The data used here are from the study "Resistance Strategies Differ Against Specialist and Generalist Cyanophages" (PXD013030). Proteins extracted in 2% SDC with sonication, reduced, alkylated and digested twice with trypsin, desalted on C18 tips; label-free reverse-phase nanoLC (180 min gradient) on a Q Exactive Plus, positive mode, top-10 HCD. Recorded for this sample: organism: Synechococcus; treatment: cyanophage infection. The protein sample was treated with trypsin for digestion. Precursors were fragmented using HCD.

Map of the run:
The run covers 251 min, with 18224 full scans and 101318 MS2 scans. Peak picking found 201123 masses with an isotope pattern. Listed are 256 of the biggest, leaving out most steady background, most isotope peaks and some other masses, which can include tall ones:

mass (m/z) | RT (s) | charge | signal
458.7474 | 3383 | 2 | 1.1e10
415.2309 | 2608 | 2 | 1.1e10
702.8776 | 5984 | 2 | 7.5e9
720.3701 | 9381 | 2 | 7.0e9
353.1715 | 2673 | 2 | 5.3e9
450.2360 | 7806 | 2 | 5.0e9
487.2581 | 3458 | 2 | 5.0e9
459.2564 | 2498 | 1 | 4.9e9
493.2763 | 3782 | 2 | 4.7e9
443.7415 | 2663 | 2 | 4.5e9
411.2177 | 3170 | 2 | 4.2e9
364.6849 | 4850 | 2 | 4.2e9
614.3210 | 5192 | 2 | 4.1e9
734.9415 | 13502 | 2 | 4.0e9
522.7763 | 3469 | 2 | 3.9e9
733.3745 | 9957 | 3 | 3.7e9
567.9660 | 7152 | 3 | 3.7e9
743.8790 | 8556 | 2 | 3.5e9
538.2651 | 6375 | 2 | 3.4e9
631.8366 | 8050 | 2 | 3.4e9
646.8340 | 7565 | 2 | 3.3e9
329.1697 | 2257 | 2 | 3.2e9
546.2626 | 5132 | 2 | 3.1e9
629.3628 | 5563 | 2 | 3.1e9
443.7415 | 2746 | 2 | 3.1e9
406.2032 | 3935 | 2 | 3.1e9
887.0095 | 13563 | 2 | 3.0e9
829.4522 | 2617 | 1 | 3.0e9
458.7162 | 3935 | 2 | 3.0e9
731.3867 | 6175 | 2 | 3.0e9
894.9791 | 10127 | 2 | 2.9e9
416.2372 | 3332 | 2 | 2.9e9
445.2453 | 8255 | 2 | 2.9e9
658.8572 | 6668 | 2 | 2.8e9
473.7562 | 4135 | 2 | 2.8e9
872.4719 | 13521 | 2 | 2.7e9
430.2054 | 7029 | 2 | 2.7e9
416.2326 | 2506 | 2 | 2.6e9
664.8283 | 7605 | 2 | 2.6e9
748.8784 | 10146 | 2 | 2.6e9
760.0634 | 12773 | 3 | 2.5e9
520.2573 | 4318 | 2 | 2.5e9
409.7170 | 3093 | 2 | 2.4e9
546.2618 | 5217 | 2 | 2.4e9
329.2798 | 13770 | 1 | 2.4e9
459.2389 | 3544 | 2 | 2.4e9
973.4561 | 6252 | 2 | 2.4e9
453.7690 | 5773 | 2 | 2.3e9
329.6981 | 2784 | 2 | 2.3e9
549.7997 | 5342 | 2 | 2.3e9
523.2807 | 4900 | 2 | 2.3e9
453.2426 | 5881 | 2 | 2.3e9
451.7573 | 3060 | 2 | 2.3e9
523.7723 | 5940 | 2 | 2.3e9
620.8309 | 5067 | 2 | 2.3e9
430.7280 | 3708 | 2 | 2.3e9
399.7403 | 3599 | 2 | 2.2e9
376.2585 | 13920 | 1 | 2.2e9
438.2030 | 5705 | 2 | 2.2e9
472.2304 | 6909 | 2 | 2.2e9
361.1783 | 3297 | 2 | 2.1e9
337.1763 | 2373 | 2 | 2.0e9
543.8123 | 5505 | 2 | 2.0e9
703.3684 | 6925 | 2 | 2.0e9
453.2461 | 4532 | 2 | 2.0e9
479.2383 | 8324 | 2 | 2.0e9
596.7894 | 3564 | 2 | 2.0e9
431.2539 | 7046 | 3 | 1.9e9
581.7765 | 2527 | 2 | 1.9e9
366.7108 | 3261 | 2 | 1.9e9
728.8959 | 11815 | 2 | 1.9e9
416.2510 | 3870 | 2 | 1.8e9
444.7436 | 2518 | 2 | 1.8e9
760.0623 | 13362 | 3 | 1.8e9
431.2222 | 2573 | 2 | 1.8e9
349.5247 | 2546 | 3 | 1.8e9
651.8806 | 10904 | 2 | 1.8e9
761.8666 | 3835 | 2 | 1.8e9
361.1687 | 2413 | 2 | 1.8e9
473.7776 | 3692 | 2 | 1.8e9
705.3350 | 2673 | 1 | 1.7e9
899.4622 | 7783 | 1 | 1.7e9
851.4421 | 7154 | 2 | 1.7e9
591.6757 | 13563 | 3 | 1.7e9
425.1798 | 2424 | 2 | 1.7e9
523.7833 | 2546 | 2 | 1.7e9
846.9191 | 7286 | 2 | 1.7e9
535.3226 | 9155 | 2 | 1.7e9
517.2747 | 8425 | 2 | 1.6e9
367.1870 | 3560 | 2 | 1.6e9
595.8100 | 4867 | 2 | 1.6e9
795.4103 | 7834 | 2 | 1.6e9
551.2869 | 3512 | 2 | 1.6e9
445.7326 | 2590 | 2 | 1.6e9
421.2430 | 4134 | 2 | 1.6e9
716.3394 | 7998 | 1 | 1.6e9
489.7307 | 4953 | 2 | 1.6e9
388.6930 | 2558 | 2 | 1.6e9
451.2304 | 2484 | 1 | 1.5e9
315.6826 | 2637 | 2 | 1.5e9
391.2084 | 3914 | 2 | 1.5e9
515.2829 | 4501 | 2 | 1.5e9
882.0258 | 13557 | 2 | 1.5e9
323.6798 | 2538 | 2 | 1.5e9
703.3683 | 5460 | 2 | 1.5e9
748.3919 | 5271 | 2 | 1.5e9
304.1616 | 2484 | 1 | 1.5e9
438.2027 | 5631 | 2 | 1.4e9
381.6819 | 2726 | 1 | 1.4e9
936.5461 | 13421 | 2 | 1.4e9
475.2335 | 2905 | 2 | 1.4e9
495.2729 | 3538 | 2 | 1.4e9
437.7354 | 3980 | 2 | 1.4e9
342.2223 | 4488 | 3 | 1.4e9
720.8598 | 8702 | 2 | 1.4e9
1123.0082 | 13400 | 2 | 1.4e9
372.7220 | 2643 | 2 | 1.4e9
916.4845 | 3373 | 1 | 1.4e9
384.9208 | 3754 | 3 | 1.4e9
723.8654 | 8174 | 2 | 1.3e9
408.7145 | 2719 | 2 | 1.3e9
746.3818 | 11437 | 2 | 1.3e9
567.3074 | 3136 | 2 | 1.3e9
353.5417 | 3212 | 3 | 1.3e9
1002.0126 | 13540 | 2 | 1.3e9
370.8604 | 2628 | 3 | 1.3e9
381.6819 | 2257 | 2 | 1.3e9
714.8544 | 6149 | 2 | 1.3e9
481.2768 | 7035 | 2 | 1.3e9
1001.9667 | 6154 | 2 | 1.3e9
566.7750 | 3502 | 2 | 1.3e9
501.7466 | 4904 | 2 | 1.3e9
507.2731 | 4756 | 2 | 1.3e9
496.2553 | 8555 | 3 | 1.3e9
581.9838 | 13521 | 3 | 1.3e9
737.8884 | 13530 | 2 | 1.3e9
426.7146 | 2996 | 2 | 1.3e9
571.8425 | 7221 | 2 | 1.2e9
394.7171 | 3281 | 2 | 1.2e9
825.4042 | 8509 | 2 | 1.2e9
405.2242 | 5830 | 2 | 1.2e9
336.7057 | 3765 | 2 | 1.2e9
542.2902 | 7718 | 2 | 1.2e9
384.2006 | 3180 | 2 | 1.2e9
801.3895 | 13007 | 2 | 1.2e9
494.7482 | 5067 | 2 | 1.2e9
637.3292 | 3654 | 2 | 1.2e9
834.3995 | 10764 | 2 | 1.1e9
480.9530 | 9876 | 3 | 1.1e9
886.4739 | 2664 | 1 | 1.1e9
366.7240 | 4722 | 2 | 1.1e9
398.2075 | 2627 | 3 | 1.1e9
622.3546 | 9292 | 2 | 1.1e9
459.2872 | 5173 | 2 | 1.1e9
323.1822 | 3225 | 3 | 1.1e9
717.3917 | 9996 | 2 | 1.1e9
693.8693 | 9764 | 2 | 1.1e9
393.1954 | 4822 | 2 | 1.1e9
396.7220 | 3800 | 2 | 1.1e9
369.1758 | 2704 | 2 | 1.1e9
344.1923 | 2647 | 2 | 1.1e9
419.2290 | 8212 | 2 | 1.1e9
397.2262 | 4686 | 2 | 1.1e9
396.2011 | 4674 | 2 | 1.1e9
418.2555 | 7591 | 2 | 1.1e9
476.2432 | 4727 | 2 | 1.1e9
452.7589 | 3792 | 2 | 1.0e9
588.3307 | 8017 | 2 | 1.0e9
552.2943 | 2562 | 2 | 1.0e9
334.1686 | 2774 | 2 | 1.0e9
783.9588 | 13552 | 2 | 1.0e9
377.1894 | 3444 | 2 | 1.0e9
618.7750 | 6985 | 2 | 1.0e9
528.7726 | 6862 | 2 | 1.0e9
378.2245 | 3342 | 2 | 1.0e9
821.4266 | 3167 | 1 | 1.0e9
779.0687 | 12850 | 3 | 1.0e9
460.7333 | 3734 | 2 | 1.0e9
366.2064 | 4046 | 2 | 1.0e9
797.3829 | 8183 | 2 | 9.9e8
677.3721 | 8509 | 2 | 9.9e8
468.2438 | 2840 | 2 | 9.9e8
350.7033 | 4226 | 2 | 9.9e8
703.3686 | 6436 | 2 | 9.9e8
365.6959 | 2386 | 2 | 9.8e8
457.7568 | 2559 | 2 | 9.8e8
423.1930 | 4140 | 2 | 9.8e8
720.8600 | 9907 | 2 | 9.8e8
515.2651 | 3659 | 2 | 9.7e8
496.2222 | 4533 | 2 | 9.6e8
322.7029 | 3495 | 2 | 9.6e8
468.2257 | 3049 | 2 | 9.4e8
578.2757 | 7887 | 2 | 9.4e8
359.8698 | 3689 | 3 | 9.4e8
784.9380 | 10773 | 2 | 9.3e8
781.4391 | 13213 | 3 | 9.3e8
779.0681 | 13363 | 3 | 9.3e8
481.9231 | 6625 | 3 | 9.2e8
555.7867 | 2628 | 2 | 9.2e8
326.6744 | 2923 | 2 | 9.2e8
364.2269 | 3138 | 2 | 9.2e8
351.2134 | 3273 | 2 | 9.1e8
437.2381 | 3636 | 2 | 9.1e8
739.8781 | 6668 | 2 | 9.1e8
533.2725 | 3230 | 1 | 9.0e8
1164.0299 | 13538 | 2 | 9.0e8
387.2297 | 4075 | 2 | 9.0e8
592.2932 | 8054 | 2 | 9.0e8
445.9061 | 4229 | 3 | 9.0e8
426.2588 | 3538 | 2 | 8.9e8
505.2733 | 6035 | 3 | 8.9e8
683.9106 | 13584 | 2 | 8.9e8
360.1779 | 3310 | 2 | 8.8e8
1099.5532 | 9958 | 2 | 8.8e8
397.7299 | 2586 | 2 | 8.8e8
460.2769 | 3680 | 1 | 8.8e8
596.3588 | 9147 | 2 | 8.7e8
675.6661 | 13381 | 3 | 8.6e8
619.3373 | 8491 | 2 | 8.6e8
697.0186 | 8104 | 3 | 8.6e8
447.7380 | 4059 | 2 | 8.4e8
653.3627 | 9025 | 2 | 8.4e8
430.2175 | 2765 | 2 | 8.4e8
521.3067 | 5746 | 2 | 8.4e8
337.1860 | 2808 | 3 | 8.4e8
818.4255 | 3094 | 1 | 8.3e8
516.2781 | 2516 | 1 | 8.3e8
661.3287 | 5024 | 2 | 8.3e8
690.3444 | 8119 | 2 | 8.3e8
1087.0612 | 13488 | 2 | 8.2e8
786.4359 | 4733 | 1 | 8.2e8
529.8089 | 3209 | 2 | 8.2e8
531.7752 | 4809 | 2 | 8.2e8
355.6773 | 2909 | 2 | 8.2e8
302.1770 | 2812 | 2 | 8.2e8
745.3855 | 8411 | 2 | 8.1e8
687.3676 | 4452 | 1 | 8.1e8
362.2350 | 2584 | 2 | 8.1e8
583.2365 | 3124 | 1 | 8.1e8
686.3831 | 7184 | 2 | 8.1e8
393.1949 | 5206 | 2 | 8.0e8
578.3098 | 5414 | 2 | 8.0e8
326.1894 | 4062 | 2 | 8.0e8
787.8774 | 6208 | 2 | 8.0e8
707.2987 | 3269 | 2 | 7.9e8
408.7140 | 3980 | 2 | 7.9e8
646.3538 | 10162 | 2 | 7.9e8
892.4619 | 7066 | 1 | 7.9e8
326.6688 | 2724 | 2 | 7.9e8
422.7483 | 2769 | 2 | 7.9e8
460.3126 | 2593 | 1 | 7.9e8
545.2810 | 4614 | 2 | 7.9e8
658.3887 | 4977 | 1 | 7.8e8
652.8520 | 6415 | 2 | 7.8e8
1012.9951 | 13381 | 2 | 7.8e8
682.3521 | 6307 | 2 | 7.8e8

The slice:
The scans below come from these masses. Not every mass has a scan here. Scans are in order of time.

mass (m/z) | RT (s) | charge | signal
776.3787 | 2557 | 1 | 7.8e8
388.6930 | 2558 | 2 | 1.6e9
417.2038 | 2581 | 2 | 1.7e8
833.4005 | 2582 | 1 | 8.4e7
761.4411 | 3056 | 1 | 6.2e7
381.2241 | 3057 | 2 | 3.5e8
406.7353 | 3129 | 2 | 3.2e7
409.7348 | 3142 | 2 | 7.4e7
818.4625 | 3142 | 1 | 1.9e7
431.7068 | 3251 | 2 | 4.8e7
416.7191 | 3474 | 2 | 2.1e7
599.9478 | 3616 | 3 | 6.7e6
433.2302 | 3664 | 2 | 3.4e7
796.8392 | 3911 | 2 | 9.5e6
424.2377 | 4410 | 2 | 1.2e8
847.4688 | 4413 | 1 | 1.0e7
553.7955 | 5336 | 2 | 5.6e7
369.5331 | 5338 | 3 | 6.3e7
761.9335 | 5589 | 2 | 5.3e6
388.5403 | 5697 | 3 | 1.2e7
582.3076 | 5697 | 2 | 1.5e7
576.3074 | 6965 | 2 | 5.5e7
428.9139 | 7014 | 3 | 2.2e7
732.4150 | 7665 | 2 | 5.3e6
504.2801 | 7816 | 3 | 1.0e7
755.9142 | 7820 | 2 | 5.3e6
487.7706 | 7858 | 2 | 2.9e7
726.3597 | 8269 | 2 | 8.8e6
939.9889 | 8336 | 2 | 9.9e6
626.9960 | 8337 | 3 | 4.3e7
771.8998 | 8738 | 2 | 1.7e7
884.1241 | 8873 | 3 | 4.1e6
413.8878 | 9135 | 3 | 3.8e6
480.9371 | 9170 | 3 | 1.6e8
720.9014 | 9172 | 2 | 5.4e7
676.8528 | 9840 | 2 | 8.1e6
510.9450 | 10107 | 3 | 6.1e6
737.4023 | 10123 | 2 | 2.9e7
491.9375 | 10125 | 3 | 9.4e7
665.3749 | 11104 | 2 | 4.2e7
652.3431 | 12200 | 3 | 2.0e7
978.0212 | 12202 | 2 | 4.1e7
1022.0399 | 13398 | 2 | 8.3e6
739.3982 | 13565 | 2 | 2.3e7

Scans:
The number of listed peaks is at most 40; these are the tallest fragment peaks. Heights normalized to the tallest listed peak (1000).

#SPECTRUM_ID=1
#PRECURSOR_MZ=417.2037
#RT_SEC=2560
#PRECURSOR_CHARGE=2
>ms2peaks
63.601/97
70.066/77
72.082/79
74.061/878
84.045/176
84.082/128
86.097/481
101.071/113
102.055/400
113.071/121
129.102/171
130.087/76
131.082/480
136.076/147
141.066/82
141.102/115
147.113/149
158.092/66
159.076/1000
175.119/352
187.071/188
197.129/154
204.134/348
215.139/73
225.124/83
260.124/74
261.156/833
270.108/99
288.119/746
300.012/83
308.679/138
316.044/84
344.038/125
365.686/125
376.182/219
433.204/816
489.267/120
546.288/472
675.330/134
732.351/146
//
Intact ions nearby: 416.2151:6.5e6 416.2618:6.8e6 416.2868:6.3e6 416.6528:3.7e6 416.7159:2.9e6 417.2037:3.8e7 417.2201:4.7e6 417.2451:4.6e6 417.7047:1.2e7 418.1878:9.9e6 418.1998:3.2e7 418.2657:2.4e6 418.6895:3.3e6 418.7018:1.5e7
Ranking:
* TGEIGD(cam)GK: 70%
Explained peaks: 147.113 = y(1); 204.134 = y(2); 376.182 = y(3); 433.204 = y(4); 546.288 = y(5); 675.330 = y(6); 732.351 = y(7); 159.076 = b(2); 288.119 = b(3); 129.102 = y(1)-18; 130.087 = y(1)-17; 141.066 = b(2)-18; 270.108 = b(3)-18; 74.061 = a(1); 131.082 = a(2); 260.124 = a(3); 187.071 = internal GE; 84.045 = Imm-E-18; 84.082 = Imm-K-17; 86.097 = Imm-L/I; 102.055 = Imm-E

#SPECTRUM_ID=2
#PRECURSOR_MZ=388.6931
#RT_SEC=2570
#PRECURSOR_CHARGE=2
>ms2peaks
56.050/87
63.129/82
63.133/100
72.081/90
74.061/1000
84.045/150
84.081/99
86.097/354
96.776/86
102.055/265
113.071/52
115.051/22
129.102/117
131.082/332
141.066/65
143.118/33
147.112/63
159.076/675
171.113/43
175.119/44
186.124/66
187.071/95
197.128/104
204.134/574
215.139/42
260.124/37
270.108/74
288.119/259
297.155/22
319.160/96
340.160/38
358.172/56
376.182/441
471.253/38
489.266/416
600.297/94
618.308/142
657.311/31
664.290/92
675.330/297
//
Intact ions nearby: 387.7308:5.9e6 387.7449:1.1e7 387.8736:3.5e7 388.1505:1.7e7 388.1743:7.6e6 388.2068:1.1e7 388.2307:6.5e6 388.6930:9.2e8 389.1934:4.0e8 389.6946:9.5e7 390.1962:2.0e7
Ranking:
* TGEIGDGK: 99%
Explained peaks: 147.112 = y(1); 204.134 = y(2); 319.160 = y(3); 376.182 = y(4); 489.266 = y(5); 618.308 = y(6); 675.330 = y(7); 159.076 = b(2); 288.119 = b(3); 129.102 = y(1)-18; 186.124 = y(2)-18; 358.172 = y(4)-18; 471.253 = y(5)-18; 600.297 = y(6)-18; 141.066 = b(2)-18; 270.108 = b(3)-18; 74.061 = a(1); 131.082 = a(2); 260.124 = a(3); 143.118 = internal IG-28; 171.113 = internal IG; 187.071 = internal GE; 84.045 = Imm-E-18; 84.081 = Imm-K-17; 86.097 = Imm-L/I; 102.055 = Imm-E

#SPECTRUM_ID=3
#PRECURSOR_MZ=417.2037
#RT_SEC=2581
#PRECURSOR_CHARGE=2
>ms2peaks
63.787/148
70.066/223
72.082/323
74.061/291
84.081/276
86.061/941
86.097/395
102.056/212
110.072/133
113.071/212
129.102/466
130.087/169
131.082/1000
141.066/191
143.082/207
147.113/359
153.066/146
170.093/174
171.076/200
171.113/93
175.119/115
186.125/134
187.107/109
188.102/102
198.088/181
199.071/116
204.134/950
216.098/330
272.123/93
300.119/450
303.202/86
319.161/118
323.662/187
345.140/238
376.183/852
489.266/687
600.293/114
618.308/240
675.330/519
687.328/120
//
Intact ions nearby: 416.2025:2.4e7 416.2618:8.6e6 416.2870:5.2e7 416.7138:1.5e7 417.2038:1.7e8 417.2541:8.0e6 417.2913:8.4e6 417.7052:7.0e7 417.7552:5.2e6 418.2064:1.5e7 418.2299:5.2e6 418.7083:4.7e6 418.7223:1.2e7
Against scan 2, the neutral mass is about 57.02 Da heavier. The peaks in common include that scan's y(1), y(2), y(3), y(4), y(5), y(6) and y(7). Moved by the same mass: scan 2's b(2) to 216.098, b(3) to 345.140.
Ranking:
* (cam)-TGEIGDGK: 90%
Explained peaks: 147.113 = y(1); 204.134 = y(2); 319.161 = y(3); 376.183 = y(4); 489.266 = y(5); 618.308 = y(6); 675.330 = y(7); 216.098 = b(2); 345.140 = b(3); 129.102 = y(1)-18; 130.087 = y(1)-17; 186.125 = y(2)-18; 187.107 = y(2)-17; 600.293 = y(6)-18; 198.088 = b(2)-18; 131.082 = a(1); 188.102 = a(2); 171.113 = internal IG; 74.061 = Imm-T; 84.081 = Imm-K-17; 86.097 = Imm-L/I; 102.056 = Imm-E

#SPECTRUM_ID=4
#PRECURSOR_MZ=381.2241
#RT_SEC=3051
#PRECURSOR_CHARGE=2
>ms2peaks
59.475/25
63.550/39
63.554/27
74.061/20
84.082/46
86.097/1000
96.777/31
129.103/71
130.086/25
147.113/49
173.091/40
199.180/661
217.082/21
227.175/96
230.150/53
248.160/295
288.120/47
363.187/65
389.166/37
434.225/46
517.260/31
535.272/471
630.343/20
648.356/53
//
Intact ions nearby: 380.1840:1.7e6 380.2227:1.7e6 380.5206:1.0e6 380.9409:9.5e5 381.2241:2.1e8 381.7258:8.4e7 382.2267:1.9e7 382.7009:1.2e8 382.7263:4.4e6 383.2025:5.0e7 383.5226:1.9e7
Ranking:
* LITADTK: 99%
Explained peaks: 147.113 = y(1); 248.160 = y(2); 363.187 = y(3); 434.225 = y(4); 535.272 = y(5); 648.356 = y(6); 227.175 = b(2); 129.103 = y(1)-18; 130.086 = y(1)-17; 230.150 = y(2)-18; 517.260 = y(5)-18; 630.343 = y(6)-18; 199.180 = a(2); 173.091 = internal TA; 217.082 = internal DT; 288.120 = internal TAD; 389.166 = internal TADT; 74.061 = Imm-T; 84.082 = Imm-K-17; 86.097 = Imm-L/I

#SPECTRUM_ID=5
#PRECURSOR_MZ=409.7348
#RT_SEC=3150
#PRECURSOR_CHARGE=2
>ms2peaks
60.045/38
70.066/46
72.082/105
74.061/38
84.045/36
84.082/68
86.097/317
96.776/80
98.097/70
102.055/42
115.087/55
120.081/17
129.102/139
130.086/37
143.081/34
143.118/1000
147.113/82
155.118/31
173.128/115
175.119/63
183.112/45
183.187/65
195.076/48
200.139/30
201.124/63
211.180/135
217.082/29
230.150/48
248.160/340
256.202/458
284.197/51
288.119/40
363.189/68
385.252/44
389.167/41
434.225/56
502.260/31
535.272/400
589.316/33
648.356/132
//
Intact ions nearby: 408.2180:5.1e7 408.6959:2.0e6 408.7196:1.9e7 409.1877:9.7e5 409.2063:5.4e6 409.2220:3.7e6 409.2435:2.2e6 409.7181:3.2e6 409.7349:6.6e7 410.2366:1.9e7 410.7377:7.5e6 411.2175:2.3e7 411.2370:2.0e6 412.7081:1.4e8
Against scan 4, this peptide measures about 57.02 Da heavier. Recurring here: that scan's y(1), y(2), y(3), y(4), y(5) and y(6). Shifted by that mass: that scan's b(2) to 284.197.
Ranking:
* (cam)-LITADTK: 85%
Explained peaks: 147.113 = y(1); 248.160 = y(2); 363.189 = y(3); 434.225 = y(4); 535.272 = y(5); 648.356 = y(6); 284.197 = b(2); 129.102 = y(1)-18; 130.086 = y(1)-17; 230.150 = y(2)-18; 143.118 = a(1); 256.202 = a(2); 217.082 = internal DT; 288.119 = internal TAD; 389.167 = internal TADT; 74.061 = Imm-T; 84.082 = Imm-K-17; 86.097 = Imm-L/I

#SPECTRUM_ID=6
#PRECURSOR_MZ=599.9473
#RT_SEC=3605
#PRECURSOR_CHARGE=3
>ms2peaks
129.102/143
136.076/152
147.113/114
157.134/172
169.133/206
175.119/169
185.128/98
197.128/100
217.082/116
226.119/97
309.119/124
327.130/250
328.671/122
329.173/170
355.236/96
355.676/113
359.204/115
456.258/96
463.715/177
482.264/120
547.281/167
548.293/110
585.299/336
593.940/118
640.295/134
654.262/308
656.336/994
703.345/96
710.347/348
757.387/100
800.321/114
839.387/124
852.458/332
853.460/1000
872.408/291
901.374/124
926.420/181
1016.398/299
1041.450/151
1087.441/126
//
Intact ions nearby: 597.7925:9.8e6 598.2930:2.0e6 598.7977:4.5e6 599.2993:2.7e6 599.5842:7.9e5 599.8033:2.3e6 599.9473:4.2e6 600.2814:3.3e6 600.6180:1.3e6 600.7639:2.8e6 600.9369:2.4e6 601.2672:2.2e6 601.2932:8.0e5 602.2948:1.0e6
Ranking: none found

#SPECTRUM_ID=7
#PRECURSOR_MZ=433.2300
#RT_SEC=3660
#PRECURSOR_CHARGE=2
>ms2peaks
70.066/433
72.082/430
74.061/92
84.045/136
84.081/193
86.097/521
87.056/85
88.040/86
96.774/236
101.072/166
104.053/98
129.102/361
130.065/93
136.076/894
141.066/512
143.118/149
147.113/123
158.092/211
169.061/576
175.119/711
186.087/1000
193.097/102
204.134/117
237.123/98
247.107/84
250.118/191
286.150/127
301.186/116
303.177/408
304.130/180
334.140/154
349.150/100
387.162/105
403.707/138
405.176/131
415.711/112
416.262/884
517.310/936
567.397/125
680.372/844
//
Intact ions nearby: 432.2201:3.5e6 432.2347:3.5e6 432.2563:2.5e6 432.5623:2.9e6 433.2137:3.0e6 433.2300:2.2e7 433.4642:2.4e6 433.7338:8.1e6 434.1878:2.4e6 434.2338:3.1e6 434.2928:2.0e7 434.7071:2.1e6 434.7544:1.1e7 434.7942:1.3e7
Ranking:
* ANYTIQR: 99%
Explained peaks: 175.119 = y(1); 303.177 = y(2); 416.262 = y(3); 517.310 = y(4); 680.372 = y(5); 186.087 = b(2); 349.150 = b(3); 286.150 = y(2)-17; 169.061 = b(2)-17; 158.092 = a(2); 74.061 = Imm-T; 84.045 = Imm-Q-17; 86.097 = Imm-L/I; 87.056 = Imm-N; 101.072 = Imm-Q; 136.076 = Imm-Y

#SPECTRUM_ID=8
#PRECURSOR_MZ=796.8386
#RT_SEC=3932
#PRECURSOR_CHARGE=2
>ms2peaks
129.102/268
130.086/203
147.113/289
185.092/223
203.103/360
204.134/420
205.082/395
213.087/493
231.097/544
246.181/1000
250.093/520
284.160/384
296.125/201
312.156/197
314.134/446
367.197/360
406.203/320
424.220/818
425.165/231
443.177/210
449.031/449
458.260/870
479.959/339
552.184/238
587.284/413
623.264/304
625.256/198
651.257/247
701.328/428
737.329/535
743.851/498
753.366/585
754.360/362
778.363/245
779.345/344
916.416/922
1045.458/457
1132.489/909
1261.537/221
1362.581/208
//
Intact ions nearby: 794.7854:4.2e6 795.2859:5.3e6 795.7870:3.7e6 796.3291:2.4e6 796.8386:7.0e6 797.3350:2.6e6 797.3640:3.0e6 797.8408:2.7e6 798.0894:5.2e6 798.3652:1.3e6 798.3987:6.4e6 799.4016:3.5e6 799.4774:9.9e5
Ranking: unknown

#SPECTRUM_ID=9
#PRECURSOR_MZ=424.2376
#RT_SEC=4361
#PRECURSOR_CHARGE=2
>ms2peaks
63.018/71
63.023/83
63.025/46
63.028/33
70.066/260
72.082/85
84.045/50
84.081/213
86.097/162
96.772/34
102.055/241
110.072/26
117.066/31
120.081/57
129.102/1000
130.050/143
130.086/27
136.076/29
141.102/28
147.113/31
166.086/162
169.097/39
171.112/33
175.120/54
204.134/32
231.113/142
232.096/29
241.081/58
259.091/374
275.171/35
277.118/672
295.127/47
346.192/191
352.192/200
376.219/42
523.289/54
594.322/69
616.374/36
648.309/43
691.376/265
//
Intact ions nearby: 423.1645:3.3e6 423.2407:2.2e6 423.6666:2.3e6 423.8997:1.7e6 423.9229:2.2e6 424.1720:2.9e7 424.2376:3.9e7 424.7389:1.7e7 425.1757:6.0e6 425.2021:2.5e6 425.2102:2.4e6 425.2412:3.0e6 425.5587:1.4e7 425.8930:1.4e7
Ranking:
* (cam)-VPAFTAGK: 90%
Explained peaks: 147.113 = y(1); 204.134 = y(2); 275.171 = y(3); 376.219 = y(4); 523.289 = y(5); 594.322 = y(6); 691.376 = y(7); 346.192 = y(7)^2; 130.086 = y(1)-17; 129.102 = a(1); 141.102 = internal PA-28; 169.097 = internal PA; 70.066 = Imm-P; 72.082 = Imm-V; 84.081 = Imm-K-17; 120.081 = Imm-F

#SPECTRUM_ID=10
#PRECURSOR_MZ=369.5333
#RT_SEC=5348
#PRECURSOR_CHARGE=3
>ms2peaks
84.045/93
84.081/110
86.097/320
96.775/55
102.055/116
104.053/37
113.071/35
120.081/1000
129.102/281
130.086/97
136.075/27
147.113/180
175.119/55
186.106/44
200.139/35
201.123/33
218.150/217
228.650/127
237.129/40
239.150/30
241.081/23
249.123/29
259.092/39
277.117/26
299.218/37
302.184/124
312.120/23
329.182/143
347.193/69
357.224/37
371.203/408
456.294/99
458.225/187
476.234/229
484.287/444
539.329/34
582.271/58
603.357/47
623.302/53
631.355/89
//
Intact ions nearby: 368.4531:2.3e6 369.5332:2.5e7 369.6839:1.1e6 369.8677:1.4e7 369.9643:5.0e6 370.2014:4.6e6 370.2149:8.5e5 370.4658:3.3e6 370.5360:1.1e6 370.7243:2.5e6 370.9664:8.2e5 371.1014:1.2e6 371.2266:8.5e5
Ranking:
* VRDLFEEAK: 99%
Explained peaks: 147.113 = y(1); 218.150 = y(2); 347.193 = y(3); 476.234 = y(4); 623.302 = y(5); 371.203 = b(3); 186.106 = b(3)^2; 484.287 = b(4); 631.355 = b(5); 129.102 = y(1)-18; 130.086 = y(1)-17; 200.139 = y(2)-18; 201.123 = y(2)-17; 329.182 = y(3)-18; 458.225 = y(4)-18; 239.150 = b(2)-17; 120.081 = b(2)-17^2; 456.294 = a(4); 603.357 = a(5); 241.081 = internal EE-18; 249.123 = internal FE-28; 259.092 = internal EE; 277.117 = internal FE; 84.045 = Imm-E-18; 84.081 = Imm-K-17; 86.097 = Imm-L/I; 102.055 = Imm-E

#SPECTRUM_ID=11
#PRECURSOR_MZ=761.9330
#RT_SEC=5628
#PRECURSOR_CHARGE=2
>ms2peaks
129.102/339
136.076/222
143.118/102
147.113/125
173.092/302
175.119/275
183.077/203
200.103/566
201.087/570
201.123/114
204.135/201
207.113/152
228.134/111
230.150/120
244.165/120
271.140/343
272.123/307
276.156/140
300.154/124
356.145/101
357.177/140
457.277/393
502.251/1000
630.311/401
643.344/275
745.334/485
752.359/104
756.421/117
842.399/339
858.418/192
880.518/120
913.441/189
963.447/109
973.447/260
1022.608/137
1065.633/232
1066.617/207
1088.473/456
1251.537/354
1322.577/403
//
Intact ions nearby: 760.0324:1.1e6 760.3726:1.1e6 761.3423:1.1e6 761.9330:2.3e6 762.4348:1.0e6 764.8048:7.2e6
Ranking:
* TKNNPVLIGEPGVGK: 99%
Explained peaks: 147.113 = y(1); 204.135 = y(2); 457.277 = y(5); 643.344 = y(7); 756.421 = y(8); 1065.633 = y(11); 230.150 = b(2); 129.102 = y(1)-18

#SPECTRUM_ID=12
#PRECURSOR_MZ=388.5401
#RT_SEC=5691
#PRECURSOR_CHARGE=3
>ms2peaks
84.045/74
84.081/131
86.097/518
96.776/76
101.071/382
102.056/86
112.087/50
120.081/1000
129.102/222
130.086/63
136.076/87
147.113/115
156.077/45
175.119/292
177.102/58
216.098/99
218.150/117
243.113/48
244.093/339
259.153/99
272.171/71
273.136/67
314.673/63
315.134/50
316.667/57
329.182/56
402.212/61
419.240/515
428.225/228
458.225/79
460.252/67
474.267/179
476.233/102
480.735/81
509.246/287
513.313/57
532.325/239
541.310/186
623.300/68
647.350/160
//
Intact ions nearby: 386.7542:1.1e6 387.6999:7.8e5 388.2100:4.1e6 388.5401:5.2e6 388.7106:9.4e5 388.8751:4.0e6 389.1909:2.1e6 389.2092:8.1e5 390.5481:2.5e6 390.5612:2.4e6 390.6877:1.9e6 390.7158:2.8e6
Compared with scan 10, the neutral mass is about 57.02 Da heavier. Shared peaks include scan 10's y(1), y(2), y(4) and y(5). Moved by the same mass: scan 10's b(3) to 428.225, b(4) to 541.310.
Ranking:
* (cam)-VRDLFEEAK: 55%
* VRD(cam)LFEEAK: 10%
Explained peaks (top candidate): 147.113 = y(1); 218.150 = y(2); 476.233 = y(4); 623.300 = y(5); 428.225 = b(3); 541.310 = b(4); 130.086 = y(1)-17; 329.182 = y(3)-18; 458.225 = y(4)-18; 129.102 = a(1); 513.313 = a(4); 84.045 = Imm-E-18; 84.081 = Imm-K-17; 86.097 = Imm-L/I; 102.056 = Imm-E; 112.087 = Imm-R-17; 120.081 = Imm-F

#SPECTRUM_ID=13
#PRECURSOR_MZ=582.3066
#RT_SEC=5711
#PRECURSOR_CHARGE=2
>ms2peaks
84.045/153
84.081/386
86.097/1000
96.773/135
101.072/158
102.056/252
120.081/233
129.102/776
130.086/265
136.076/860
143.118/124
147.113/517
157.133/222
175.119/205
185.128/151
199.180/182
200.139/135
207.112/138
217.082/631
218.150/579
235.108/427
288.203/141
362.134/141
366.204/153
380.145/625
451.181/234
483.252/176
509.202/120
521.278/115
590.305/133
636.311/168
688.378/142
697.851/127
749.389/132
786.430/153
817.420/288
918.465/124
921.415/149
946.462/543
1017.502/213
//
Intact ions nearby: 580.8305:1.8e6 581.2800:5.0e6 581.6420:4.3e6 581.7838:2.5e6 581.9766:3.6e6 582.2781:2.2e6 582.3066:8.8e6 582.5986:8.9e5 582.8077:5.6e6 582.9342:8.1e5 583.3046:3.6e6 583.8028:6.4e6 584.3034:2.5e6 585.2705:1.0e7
Ranking:
* VRD(cam)LFEEAK: 20%
* (cam)-VRDLFEEAK: 20%
Explained peaks (top candidate): 147.113 = y(1); 218.150 = y(2); 688.378 = b(5); 817.420 = b(6); 946.462 = b(7); 1017.502 = b(8); 129.102 = y(1)-18; 130.086 = y(1)-17; 200.139 = y(2)-18; 918.465 = a(7); 84.045 = Imm-E-18; 84.081 = Imm-K-17; 86.097 = Imm-L/I; 102.056 = Imm-E; 120.081 = Imm-F

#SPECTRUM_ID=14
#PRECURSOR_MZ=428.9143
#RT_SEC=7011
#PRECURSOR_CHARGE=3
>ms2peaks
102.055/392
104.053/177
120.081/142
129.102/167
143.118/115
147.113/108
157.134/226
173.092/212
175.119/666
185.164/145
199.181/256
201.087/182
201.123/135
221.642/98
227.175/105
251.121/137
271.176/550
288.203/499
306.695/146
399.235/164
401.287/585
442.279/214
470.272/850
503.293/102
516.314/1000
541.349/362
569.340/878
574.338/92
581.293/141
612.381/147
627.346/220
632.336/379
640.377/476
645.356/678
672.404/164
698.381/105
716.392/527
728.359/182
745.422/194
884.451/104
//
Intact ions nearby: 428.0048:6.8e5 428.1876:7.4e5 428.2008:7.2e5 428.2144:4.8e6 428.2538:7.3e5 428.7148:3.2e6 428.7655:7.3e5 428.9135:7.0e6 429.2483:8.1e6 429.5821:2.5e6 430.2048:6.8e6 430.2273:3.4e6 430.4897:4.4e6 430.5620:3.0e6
Ranking: unknown

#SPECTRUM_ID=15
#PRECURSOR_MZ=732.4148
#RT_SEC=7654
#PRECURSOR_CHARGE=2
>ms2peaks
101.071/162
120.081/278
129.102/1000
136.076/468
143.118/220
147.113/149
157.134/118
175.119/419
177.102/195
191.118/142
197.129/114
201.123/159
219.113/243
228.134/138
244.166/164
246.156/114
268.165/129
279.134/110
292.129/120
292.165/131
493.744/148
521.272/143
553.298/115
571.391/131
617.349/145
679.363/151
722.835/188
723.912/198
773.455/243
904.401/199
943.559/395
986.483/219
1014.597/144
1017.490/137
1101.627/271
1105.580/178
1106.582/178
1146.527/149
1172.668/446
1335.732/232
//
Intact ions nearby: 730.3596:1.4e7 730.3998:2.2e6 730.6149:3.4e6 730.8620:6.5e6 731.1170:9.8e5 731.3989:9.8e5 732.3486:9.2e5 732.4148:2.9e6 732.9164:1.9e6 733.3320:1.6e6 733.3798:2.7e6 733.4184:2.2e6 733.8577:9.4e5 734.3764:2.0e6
Ranking: unassigned

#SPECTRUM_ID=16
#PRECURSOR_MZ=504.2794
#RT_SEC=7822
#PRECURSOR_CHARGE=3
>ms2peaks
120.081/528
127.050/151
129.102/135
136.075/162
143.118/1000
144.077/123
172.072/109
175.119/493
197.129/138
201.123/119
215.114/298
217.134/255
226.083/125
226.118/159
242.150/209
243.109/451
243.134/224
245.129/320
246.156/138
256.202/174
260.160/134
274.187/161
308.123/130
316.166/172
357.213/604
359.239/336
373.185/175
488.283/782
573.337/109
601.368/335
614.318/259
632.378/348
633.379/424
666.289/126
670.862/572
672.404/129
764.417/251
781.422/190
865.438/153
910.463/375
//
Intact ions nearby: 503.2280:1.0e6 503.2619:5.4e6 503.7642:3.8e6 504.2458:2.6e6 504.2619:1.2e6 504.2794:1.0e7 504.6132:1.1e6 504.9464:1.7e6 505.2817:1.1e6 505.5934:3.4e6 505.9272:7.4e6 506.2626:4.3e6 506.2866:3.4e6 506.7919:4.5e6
Ranking:
* (cam)-LLRPDEEIELAR: 85%
Explained peaks: 175.119 = y(1); 246.156 = y(2); 359.239 = y(3); 488.283 = y(4); 601.368 = y(5); 614.318 = y(10)^2; 670.862 = y(11)^2; 781.422 = b(6); 910.463 = b(7); 143.118 = a(1); 256.202 = a(2); 243.134 = internal EI

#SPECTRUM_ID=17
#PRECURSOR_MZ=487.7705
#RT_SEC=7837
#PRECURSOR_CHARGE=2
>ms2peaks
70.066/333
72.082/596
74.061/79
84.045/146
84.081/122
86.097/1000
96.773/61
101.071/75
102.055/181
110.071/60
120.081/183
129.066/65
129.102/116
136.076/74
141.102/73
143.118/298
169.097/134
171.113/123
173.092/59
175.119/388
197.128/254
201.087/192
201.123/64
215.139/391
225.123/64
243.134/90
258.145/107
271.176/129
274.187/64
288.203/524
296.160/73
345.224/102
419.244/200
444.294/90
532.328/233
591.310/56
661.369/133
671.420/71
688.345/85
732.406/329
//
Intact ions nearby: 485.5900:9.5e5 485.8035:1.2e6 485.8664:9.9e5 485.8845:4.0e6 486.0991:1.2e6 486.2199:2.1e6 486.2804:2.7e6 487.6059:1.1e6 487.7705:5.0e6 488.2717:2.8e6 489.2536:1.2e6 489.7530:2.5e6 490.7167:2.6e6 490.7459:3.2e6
Ranking: no confident match

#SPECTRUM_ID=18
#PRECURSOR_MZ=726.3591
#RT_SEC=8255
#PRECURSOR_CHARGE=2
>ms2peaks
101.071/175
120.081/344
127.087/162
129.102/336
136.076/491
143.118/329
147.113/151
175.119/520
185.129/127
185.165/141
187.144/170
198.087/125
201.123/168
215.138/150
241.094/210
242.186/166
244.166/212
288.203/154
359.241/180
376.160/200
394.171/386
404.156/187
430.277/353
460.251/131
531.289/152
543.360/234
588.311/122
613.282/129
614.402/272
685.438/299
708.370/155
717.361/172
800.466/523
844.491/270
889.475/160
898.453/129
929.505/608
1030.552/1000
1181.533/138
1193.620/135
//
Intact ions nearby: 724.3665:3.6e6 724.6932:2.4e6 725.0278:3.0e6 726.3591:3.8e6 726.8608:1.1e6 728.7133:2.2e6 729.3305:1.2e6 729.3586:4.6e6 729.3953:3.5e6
Ranking:
* GGSGYTEDAAIAALR: 99%
Explained peaks: 175.119 = y(1); 288.203 = y(2); 359.241 = y(3); 430.277 = y(4); 543.360 = y(5); 614.402 = y(6); 685.438 = y(7); 800.466 = y(8); 929.505 = y(9); 1030.552 = y(10); 1193.620 = y(11); 588.311 = y(11)-18^2; 241.094 = b(4)-18; 404.156 = b(5)-18; 717.361 = parent-18^2; 185.129 = internal AI; 136.076 = Imm-Y

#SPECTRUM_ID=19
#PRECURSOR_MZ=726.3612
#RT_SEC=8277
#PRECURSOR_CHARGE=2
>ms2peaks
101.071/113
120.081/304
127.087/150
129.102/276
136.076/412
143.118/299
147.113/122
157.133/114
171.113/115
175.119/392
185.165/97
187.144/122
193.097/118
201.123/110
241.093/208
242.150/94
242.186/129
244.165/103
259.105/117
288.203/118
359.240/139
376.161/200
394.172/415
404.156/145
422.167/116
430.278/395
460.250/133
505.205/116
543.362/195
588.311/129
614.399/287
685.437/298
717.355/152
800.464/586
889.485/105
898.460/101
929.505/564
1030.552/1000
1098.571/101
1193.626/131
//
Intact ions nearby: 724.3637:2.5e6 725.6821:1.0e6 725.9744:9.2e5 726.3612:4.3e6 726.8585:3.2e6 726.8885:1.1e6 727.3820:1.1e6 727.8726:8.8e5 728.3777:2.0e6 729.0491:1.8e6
Same precursor as scan 18 and at about the same time. Shared peaks include scan 18's y(4), y(5), y(6), y(7), y(8), y(9), y(10) and y(11).
Ranking:
* GGSGYTEDAAIAALR: 99%
Explained peaks: 175.119 = y(1); 288.203 = y(2); 359.240 = y(3); 430.278 = y(4); 543.362 = y(5); 614.399 = y(6); 685.437 = y(7); 800.464 = y(8); 929.505 = y(9); 1030.552 = y(10); 1193.626 = y(11); 259.105 = b(4); 422.167 = b(5); 588.311 = y(11)-18^2; 241.093 = b(4)-18; 404.156 = b(5)-18; 505.205 = b(6)-18; 394.172 = a(5); 717.355 = parent-18^2; 136.076 = Imm-Y

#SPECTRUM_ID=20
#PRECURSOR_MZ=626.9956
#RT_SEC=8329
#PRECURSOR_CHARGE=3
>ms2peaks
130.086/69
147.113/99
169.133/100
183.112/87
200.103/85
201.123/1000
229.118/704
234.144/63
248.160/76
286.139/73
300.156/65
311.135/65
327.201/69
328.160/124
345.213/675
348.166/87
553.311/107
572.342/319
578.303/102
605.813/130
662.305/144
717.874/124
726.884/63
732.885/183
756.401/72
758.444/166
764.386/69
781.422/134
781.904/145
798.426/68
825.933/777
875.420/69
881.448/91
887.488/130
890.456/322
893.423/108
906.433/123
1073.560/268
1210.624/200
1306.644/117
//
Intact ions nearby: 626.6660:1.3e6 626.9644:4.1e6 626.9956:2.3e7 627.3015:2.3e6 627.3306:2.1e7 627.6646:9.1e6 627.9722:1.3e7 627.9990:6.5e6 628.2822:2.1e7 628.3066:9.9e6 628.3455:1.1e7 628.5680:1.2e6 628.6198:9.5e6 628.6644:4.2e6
Ranking:
* VEAQQLHWESVGGLPTK: 99%
Explained peaks: 147.113 = y(1); 248.160 = y(2); 345.213 = y(3); 572.342 = y(6); 758.444 = y(8); 887.488 = y(9); 1073.560 = y(10); 1210.624 = y(11); 605.813 = y(11)^2; 825.933 = y(15)^2; 890.456 = y(16)^2; 229.118 = b(2); 300.156 = b(3); 130.086 = y(1)-17; 327.201 = y(3)-18; 717.874 = y(13)-17^2; 781.904 = y(14)-17^2; 881.448 = y(16)-18^2; 201.123 = a(2); 200.103 = internal AQ; 328.160 = internal AQQ

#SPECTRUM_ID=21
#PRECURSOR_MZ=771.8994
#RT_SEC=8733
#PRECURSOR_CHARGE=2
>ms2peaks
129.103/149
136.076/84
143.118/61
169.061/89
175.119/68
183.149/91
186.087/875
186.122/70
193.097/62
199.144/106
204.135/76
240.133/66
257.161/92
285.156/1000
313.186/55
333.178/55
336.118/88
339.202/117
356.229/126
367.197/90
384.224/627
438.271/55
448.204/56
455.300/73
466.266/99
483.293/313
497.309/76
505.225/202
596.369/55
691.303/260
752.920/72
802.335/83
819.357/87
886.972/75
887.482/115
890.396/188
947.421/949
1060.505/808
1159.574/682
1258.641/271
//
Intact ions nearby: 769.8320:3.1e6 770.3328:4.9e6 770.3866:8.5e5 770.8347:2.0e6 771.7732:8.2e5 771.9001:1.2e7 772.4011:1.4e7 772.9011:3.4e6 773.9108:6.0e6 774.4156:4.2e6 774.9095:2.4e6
Ranking:
* ANVVVIGAQWGDEGK: 99%
Explained peaks: 204.135 = y(2); 333.178 = y(3); 448.204 = y(4); 505.225 = y(5); 691.303 = y(6); 819.357 = y(7); 890.396 = y(8); 947.421 = y(9); 1060.505 = y(10); 1159.574 = y(11); 1258.641 = y(12); 186.087 = b(2); 285.156 = b(3); 384.224 = b(4); 483.293 = b(5); 129.103 = y(1)-18; 186.122 = y(2)-18; 802.335 = y(7)-17; 169.061 = b(2)-17; 367.197 = b(4)-17; 466.266 = b(5)-17; 257.161 = a(3); 356.229 = a(4); 455.300 = a(5); 199.144 = internal VV; 313.186 = internal NVV

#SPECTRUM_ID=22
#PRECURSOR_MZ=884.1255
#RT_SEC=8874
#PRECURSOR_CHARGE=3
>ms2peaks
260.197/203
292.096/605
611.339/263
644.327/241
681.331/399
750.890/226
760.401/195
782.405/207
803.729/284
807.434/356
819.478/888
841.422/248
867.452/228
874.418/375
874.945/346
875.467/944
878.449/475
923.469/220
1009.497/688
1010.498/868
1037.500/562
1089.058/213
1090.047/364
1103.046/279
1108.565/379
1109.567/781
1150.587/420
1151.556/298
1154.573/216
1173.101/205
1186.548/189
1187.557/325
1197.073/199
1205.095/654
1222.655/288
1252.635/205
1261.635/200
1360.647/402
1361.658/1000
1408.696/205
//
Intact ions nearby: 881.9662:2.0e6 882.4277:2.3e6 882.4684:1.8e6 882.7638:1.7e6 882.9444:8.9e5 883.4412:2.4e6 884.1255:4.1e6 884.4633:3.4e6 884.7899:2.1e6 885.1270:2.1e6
Ranking:
* KITEGVVKDEYTHLNYGQEWLK: 99%
Explained peaks: 260.197 = y(2); 760.401 = y(6); 923.469 = y(7); 1037.500 = y(8); 1150.587 = y(9); 644.327 = y(10)^2; 1090.047 = y(18)^2; 1154.573 = y(19)^2; 1205.095 = y(20)^2; 803.729 = y(20)^3; 1261.635 = y(21)^2; 841.422 = y(21)^3; 750.890 = b(13)^2; 807.434 = b(14)^2; 1103.046 = b(19)^2; 1252.635 = b(21)^2; 611.339 = b(6)-17; 1187.557 = b(20)-17^2; 878.449 = parent-17^3

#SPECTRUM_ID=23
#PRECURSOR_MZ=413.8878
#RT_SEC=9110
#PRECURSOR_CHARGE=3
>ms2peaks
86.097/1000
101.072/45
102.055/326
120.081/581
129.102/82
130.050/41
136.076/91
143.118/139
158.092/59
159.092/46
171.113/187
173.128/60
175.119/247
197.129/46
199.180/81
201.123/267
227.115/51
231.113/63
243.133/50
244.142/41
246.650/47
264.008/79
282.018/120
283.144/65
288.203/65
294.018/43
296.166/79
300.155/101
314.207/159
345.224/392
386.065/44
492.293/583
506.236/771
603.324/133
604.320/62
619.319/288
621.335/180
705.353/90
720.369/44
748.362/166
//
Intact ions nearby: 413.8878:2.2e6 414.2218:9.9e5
Ranking:
* SRFDIEFGLR: 99%
Explained peaks: 175.119 = y(1); 288.203 = y(2); 345.224 = y(3); 492.293 = y(4); 246.650 = y(4)^2; 621.335 = y(5); 244.142 = b(2); 506.236 = b(4); 619.319 = b(5); 748.362 = b(6); 158.092 = y(1)-17; 603.324 = y(5)-18; 227.115 = b(2)-17; 720.369 = a(6); 143.118 = internal GL-28; 171.113 = internal GL; 243.133 = internal IE; 86.097 = Imm-L/I; 102.055 = Imm-E; 120.081 = Imm-F

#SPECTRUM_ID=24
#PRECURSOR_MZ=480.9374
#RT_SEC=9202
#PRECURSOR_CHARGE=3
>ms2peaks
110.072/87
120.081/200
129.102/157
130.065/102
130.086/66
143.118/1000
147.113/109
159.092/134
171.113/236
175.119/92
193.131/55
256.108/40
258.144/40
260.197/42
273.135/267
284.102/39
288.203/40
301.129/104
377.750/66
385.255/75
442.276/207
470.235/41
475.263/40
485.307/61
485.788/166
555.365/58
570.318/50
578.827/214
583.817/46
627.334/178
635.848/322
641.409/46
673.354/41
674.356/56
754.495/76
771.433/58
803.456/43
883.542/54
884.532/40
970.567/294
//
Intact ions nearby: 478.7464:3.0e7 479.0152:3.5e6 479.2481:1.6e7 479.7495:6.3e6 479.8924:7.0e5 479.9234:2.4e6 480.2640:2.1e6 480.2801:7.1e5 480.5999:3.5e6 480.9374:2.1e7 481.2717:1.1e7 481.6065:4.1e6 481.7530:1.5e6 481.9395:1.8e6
Ranking:
* NGFIHVTDLGPLR isolated at M+2: 85%
Explained peaks: 175.119 = y(1); 288.203 = y(2); 385.255 = y(3); 193.131 = y(3)^2; 442.276 = y(4); 555.365 = y(5); 771.433 = y(7); 301.129 = b(3)-18; 110.072 = Imm-H; 120.081 = Imm-F

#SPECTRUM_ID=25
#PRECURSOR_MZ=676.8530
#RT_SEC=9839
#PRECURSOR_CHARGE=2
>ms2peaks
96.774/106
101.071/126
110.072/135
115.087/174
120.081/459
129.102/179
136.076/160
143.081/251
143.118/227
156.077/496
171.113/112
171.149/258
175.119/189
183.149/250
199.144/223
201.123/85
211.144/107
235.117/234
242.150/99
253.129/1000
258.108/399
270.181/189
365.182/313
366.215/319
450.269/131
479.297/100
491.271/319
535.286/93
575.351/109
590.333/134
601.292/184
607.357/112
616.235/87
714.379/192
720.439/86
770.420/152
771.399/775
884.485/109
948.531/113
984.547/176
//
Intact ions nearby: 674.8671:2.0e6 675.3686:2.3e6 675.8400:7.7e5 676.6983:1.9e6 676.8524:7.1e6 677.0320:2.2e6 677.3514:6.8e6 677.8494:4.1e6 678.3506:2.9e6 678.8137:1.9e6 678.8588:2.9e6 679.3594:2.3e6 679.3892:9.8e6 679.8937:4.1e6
Ranking:
* AADFNNLQILPH: 99%
Explained peaks: 156.077 = y(1); 253.129 = y(2); 366.215 = y(3); 479.297 = y(4); 607.357 = y(5); 720.439 = y(6); 948.531 = y(8); 143.081 = b(2); 258.108 = b(3); 235.117 = y(2)-18; 590.333 = y(5)-17; 616.235 = b(6)-17; 115.087 = a(2); 183.149 = internal LP-28; 211.144 = internal LP; 242.150 = internal LQ; 101.071 = Imm-Q; 110.072 = Imm-H; 120.081 = Imm-F

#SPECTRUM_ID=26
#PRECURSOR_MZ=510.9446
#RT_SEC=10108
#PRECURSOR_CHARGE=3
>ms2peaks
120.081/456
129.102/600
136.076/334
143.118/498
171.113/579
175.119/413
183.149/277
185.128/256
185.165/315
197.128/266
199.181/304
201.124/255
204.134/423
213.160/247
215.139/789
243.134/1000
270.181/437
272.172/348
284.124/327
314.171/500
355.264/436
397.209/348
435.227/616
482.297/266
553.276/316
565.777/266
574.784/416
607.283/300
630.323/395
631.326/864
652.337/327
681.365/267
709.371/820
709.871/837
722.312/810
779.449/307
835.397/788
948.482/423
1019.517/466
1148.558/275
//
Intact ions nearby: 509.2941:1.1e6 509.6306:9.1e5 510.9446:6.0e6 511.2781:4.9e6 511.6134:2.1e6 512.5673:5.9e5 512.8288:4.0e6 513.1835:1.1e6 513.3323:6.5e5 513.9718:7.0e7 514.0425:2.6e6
Ranking:
* IGVLEALIDK(cam)C(cam)DK: 30%
* IGVLEALIDKC(cam)DK(cam): 25%
* IGVLEALIDKC(cam)D(cam)K: 20%
Explained peaks (top candidate): 607.283 = y(4); 722.312 = y(5); 835.397 = y(6); 948.482 = y(7); 1019.517 = y(8); 1148.558 = y(9); 574.784 = y(9)^2; 631.326 = y(10)^2; 709.371 = y(12)^2; 171.113 = b(2); 270.181 = b(3); 129.102 = y(1)-18; 565.777 = y(9)-18^2; 143.118 = a(2); 314.171 = internal LEA; 709.871 = y(12)^2+i

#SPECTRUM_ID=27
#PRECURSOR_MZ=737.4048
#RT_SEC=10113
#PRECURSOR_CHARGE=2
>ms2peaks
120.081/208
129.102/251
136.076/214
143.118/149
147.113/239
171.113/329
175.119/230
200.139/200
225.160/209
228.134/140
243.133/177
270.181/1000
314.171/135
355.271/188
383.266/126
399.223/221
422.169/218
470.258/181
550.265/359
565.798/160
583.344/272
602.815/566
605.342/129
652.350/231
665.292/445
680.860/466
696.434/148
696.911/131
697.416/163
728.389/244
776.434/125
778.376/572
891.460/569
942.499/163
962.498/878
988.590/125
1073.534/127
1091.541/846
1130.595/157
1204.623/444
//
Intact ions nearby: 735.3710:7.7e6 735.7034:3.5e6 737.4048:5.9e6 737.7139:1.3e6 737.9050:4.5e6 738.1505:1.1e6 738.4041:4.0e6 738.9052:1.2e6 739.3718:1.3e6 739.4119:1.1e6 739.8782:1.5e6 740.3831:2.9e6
Ranking:
* IGVLEALIDKC(cam)DK: 99%
Explained peaks: 147.113 = y(1); 422.169 = y(3); 550.265 = y(4); 665.292 = y(5); 778.376 = y(6); 891.460 = y(7); 962.498 = y(8); 1091.541 = y(9); 1204.623 = y(10); 602.815 = y(10)^2; 652.350 = y(11)^2; 680.860 = y(12)^2; 171.113 = b(2); 270.181 = b(3); 383.266 = b(4); 583.344 = b(6); 696.434 = b(7); 129.102 = y(1)-18; 1073.534 = y(9)-18; 143.118 = a(2); 355.271 = a(4); 243.133 = internal LE; 314.171 = internal LEA; 399.223 = internal GVLE

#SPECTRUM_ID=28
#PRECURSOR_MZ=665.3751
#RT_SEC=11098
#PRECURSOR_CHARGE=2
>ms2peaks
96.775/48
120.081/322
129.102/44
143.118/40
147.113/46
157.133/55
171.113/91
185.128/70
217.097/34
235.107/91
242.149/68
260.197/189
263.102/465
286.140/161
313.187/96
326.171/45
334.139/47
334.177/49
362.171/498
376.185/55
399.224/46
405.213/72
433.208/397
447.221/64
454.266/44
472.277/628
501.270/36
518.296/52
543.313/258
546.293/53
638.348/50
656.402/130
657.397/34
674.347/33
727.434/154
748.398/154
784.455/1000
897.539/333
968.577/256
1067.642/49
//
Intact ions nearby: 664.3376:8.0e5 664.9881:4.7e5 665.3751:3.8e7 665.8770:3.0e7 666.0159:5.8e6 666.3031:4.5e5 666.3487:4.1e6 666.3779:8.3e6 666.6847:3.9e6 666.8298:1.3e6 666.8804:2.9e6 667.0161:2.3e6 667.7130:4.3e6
Ranking:
* FDVAIGALAPDLK: 99%
Explained peaks: 147.113 = y(1); 260.197 = y(2); 472.277 = y(4); 543.313 = y(5); 656.402 = y(6); 727.434 = y(7); 784.455 = y(8); 897.539 = y(9); 968.577 = y(10); 1067.642 = y(11); 263.102 = b(2); 362.171 = b(3); 433.208 = b(4); 546.293 = b(5); 674.347 = b(7); 129.102 = y(1)-18; 454.266 = y(4)-18; 235.107 = a(2); 334.177 = a(3); 405.213 = a(4); 518.296 = a(5); 143.118 = internal VA-28; 157.133 = internal AI-28; 171.113 = internal VA; 185.128 = internal AI; 242.149 = internal AIG; 286.140 = internal DVA; 313.187 = internal AIGA; 326.171 = internal PDL; 399.224 = internal DVAI; 120.081 = Imm-F

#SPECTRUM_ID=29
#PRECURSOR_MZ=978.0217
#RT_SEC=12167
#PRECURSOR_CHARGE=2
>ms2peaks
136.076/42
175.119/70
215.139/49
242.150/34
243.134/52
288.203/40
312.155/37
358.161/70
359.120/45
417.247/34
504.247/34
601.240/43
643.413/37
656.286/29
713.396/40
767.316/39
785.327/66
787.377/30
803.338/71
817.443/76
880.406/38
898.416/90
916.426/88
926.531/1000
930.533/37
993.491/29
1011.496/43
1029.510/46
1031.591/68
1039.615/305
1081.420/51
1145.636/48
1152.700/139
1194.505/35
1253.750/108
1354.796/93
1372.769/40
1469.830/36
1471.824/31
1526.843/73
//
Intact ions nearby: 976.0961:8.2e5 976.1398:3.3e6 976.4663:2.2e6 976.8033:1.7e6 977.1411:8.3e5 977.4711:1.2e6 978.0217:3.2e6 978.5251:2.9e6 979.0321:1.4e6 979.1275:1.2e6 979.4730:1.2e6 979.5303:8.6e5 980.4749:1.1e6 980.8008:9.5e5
Ranking:
* IEDAGDTTLLPGELIELR: 99%
Explained peaks: 175.119 = y(1); 288.203 = y(2); 417.247 = y(3); 643.413 = y(5); 926.531 = y(8); 1039.615 = y(9); 1152.700 = y(10); 1253.750 = y(11); 1354.796 = y(12); 1469.830 = y(13); 1526.843 = y(14); 243.134 = b(2); 358.161 = b(3); 803.338 = b(8); 916.426 = b(9); 1029.510 = b(10); 785.327 = b(8)-18; 898.416 = b(9)-18; 1011.496 = b(10)-18; 215.139 = a(2); 359.120 = internal DAGD

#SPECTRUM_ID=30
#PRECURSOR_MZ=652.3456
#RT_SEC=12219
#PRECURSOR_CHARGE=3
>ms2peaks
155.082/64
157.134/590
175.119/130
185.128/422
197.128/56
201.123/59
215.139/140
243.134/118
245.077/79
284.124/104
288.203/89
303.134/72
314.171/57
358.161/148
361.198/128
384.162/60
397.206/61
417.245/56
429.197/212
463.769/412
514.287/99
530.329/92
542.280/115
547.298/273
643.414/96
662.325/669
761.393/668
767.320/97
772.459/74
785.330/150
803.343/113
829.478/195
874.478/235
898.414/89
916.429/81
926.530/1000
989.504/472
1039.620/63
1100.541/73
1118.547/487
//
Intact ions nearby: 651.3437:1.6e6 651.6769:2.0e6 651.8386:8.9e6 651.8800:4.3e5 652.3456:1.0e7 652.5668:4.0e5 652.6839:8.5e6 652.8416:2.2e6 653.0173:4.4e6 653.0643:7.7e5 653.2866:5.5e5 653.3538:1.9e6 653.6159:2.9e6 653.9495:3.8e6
Same neutral mass as scan 29, in a different charge state. Recurring here: scan 29's b(8), b(9), y(1), y(2), y(3), y(5), y(8) and y(9).
Ranking:
* IEDAGDTTLLPGELIELR: 90%
Explained peaks: 175.119 = y(1); 288.203 = y(2); 417.245 = y(3); 530.329 = y(4); 643.414 = y(5); 772.459 = y(6); 829.478 = y(7); 926.530 = y(8); 463.769 = y(8)^2; 1039.620 = y(9); 243.134 = b(2); 358.161 = b(3); 429.197 = b(4); 803.343 = b(8); 916.429 = b(9); 785.330 = b(8)-18; 898.414 = b(9)-18; 215.139 = a(2); 284.124 = internal PGE; 397.206 = internal LPGE

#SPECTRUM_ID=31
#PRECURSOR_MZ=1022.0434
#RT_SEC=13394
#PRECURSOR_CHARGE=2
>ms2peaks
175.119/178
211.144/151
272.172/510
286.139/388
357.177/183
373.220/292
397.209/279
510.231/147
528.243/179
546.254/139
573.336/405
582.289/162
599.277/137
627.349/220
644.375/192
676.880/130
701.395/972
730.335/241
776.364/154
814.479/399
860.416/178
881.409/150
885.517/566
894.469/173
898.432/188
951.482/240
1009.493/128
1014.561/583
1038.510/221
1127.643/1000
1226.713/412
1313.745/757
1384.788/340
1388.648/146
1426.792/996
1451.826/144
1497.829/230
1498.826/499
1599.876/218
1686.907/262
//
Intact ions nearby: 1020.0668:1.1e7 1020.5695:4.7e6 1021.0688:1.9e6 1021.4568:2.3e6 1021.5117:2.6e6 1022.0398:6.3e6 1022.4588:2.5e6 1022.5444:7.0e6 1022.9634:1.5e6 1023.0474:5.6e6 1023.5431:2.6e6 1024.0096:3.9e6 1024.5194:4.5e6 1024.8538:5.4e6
Ranking: no confident match

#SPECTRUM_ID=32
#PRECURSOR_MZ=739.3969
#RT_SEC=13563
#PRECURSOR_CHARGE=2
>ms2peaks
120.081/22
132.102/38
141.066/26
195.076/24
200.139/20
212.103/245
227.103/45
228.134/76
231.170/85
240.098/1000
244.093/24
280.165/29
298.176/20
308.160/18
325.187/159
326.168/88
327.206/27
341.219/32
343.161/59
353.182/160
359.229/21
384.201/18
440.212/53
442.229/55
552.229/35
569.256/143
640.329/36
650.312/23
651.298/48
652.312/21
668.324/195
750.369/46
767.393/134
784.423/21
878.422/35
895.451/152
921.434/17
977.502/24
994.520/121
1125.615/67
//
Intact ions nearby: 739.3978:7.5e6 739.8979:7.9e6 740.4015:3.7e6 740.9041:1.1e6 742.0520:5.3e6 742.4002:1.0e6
Ranking: no reliable match

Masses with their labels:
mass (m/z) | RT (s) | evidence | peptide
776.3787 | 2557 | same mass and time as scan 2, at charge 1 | TGEIGDGK
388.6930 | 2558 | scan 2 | TGEIGDGK
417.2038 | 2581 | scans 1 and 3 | (cam)-TGEIGDGK
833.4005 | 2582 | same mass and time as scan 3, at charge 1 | (cam)-TGEIGDGK
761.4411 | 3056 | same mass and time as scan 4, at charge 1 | LITADTK
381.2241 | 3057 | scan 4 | LITADTK
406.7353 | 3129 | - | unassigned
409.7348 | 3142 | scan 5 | (cam)-LITADTK
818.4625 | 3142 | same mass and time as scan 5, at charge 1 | (cam)-LITADTK
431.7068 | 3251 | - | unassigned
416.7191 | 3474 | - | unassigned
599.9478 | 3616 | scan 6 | unassigned
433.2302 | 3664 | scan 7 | ANYTIQR
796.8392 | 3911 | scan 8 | unassigned
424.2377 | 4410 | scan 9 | (cam)-VPAFTAGK
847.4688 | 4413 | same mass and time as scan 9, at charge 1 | (cam)-VPAFTAGK
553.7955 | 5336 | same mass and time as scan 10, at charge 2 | VRDLFEEAK
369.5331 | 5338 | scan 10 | VRDLFEEAK
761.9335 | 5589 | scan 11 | TKNNPVLIGEPGVGK
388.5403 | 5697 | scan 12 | (cam)-VRDLFEEAK (uncertain)
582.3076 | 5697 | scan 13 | VRD(cam)LFEEAK (only a guess)
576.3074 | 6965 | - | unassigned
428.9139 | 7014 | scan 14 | unassigned
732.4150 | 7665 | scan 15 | unassigned
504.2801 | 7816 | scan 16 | (cam)-LLRPDEEIELAR
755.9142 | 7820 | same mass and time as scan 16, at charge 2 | (cam)-LLRPDEEIELAR
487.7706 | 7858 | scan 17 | unassigned
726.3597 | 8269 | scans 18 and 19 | GGSGYTEDAAIAALR
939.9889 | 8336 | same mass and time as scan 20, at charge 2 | VEAQQLHWESVGGLPTK
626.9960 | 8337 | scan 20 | VEAQQLHWESVGGLPTK
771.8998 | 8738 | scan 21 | ANVVVIGAQWGDEGK
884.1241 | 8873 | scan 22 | KITEGVVKDEYTHLNYGQEWLK
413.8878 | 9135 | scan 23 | SRFDIEFGLR
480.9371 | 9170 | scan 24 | NGFIHVTDLGPLR isolated at M+2
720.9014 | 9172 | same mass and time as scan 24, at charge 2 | NGFIHVTDLGPLR isolated at M+2
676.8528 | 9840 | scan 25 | AADFNNLQILPH
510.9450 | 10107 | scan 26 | IGVLEALIDK(cam)C(cam)DK (only a guess)
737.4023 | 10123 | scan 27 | IGVLEALIDKC(cam)DK
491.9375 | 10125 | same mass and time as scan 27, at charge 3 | IGVLEALIDKC(cam)DK
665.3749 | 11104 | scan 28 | FDVAIGALAPDLK
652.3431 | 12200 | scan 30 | IEDAGDTTLLPGELIELR
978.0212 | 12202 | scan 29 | IEDAGDTTLLPGELIELR
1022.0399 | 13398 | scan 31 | unassigned
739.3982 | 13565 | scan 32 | unassigned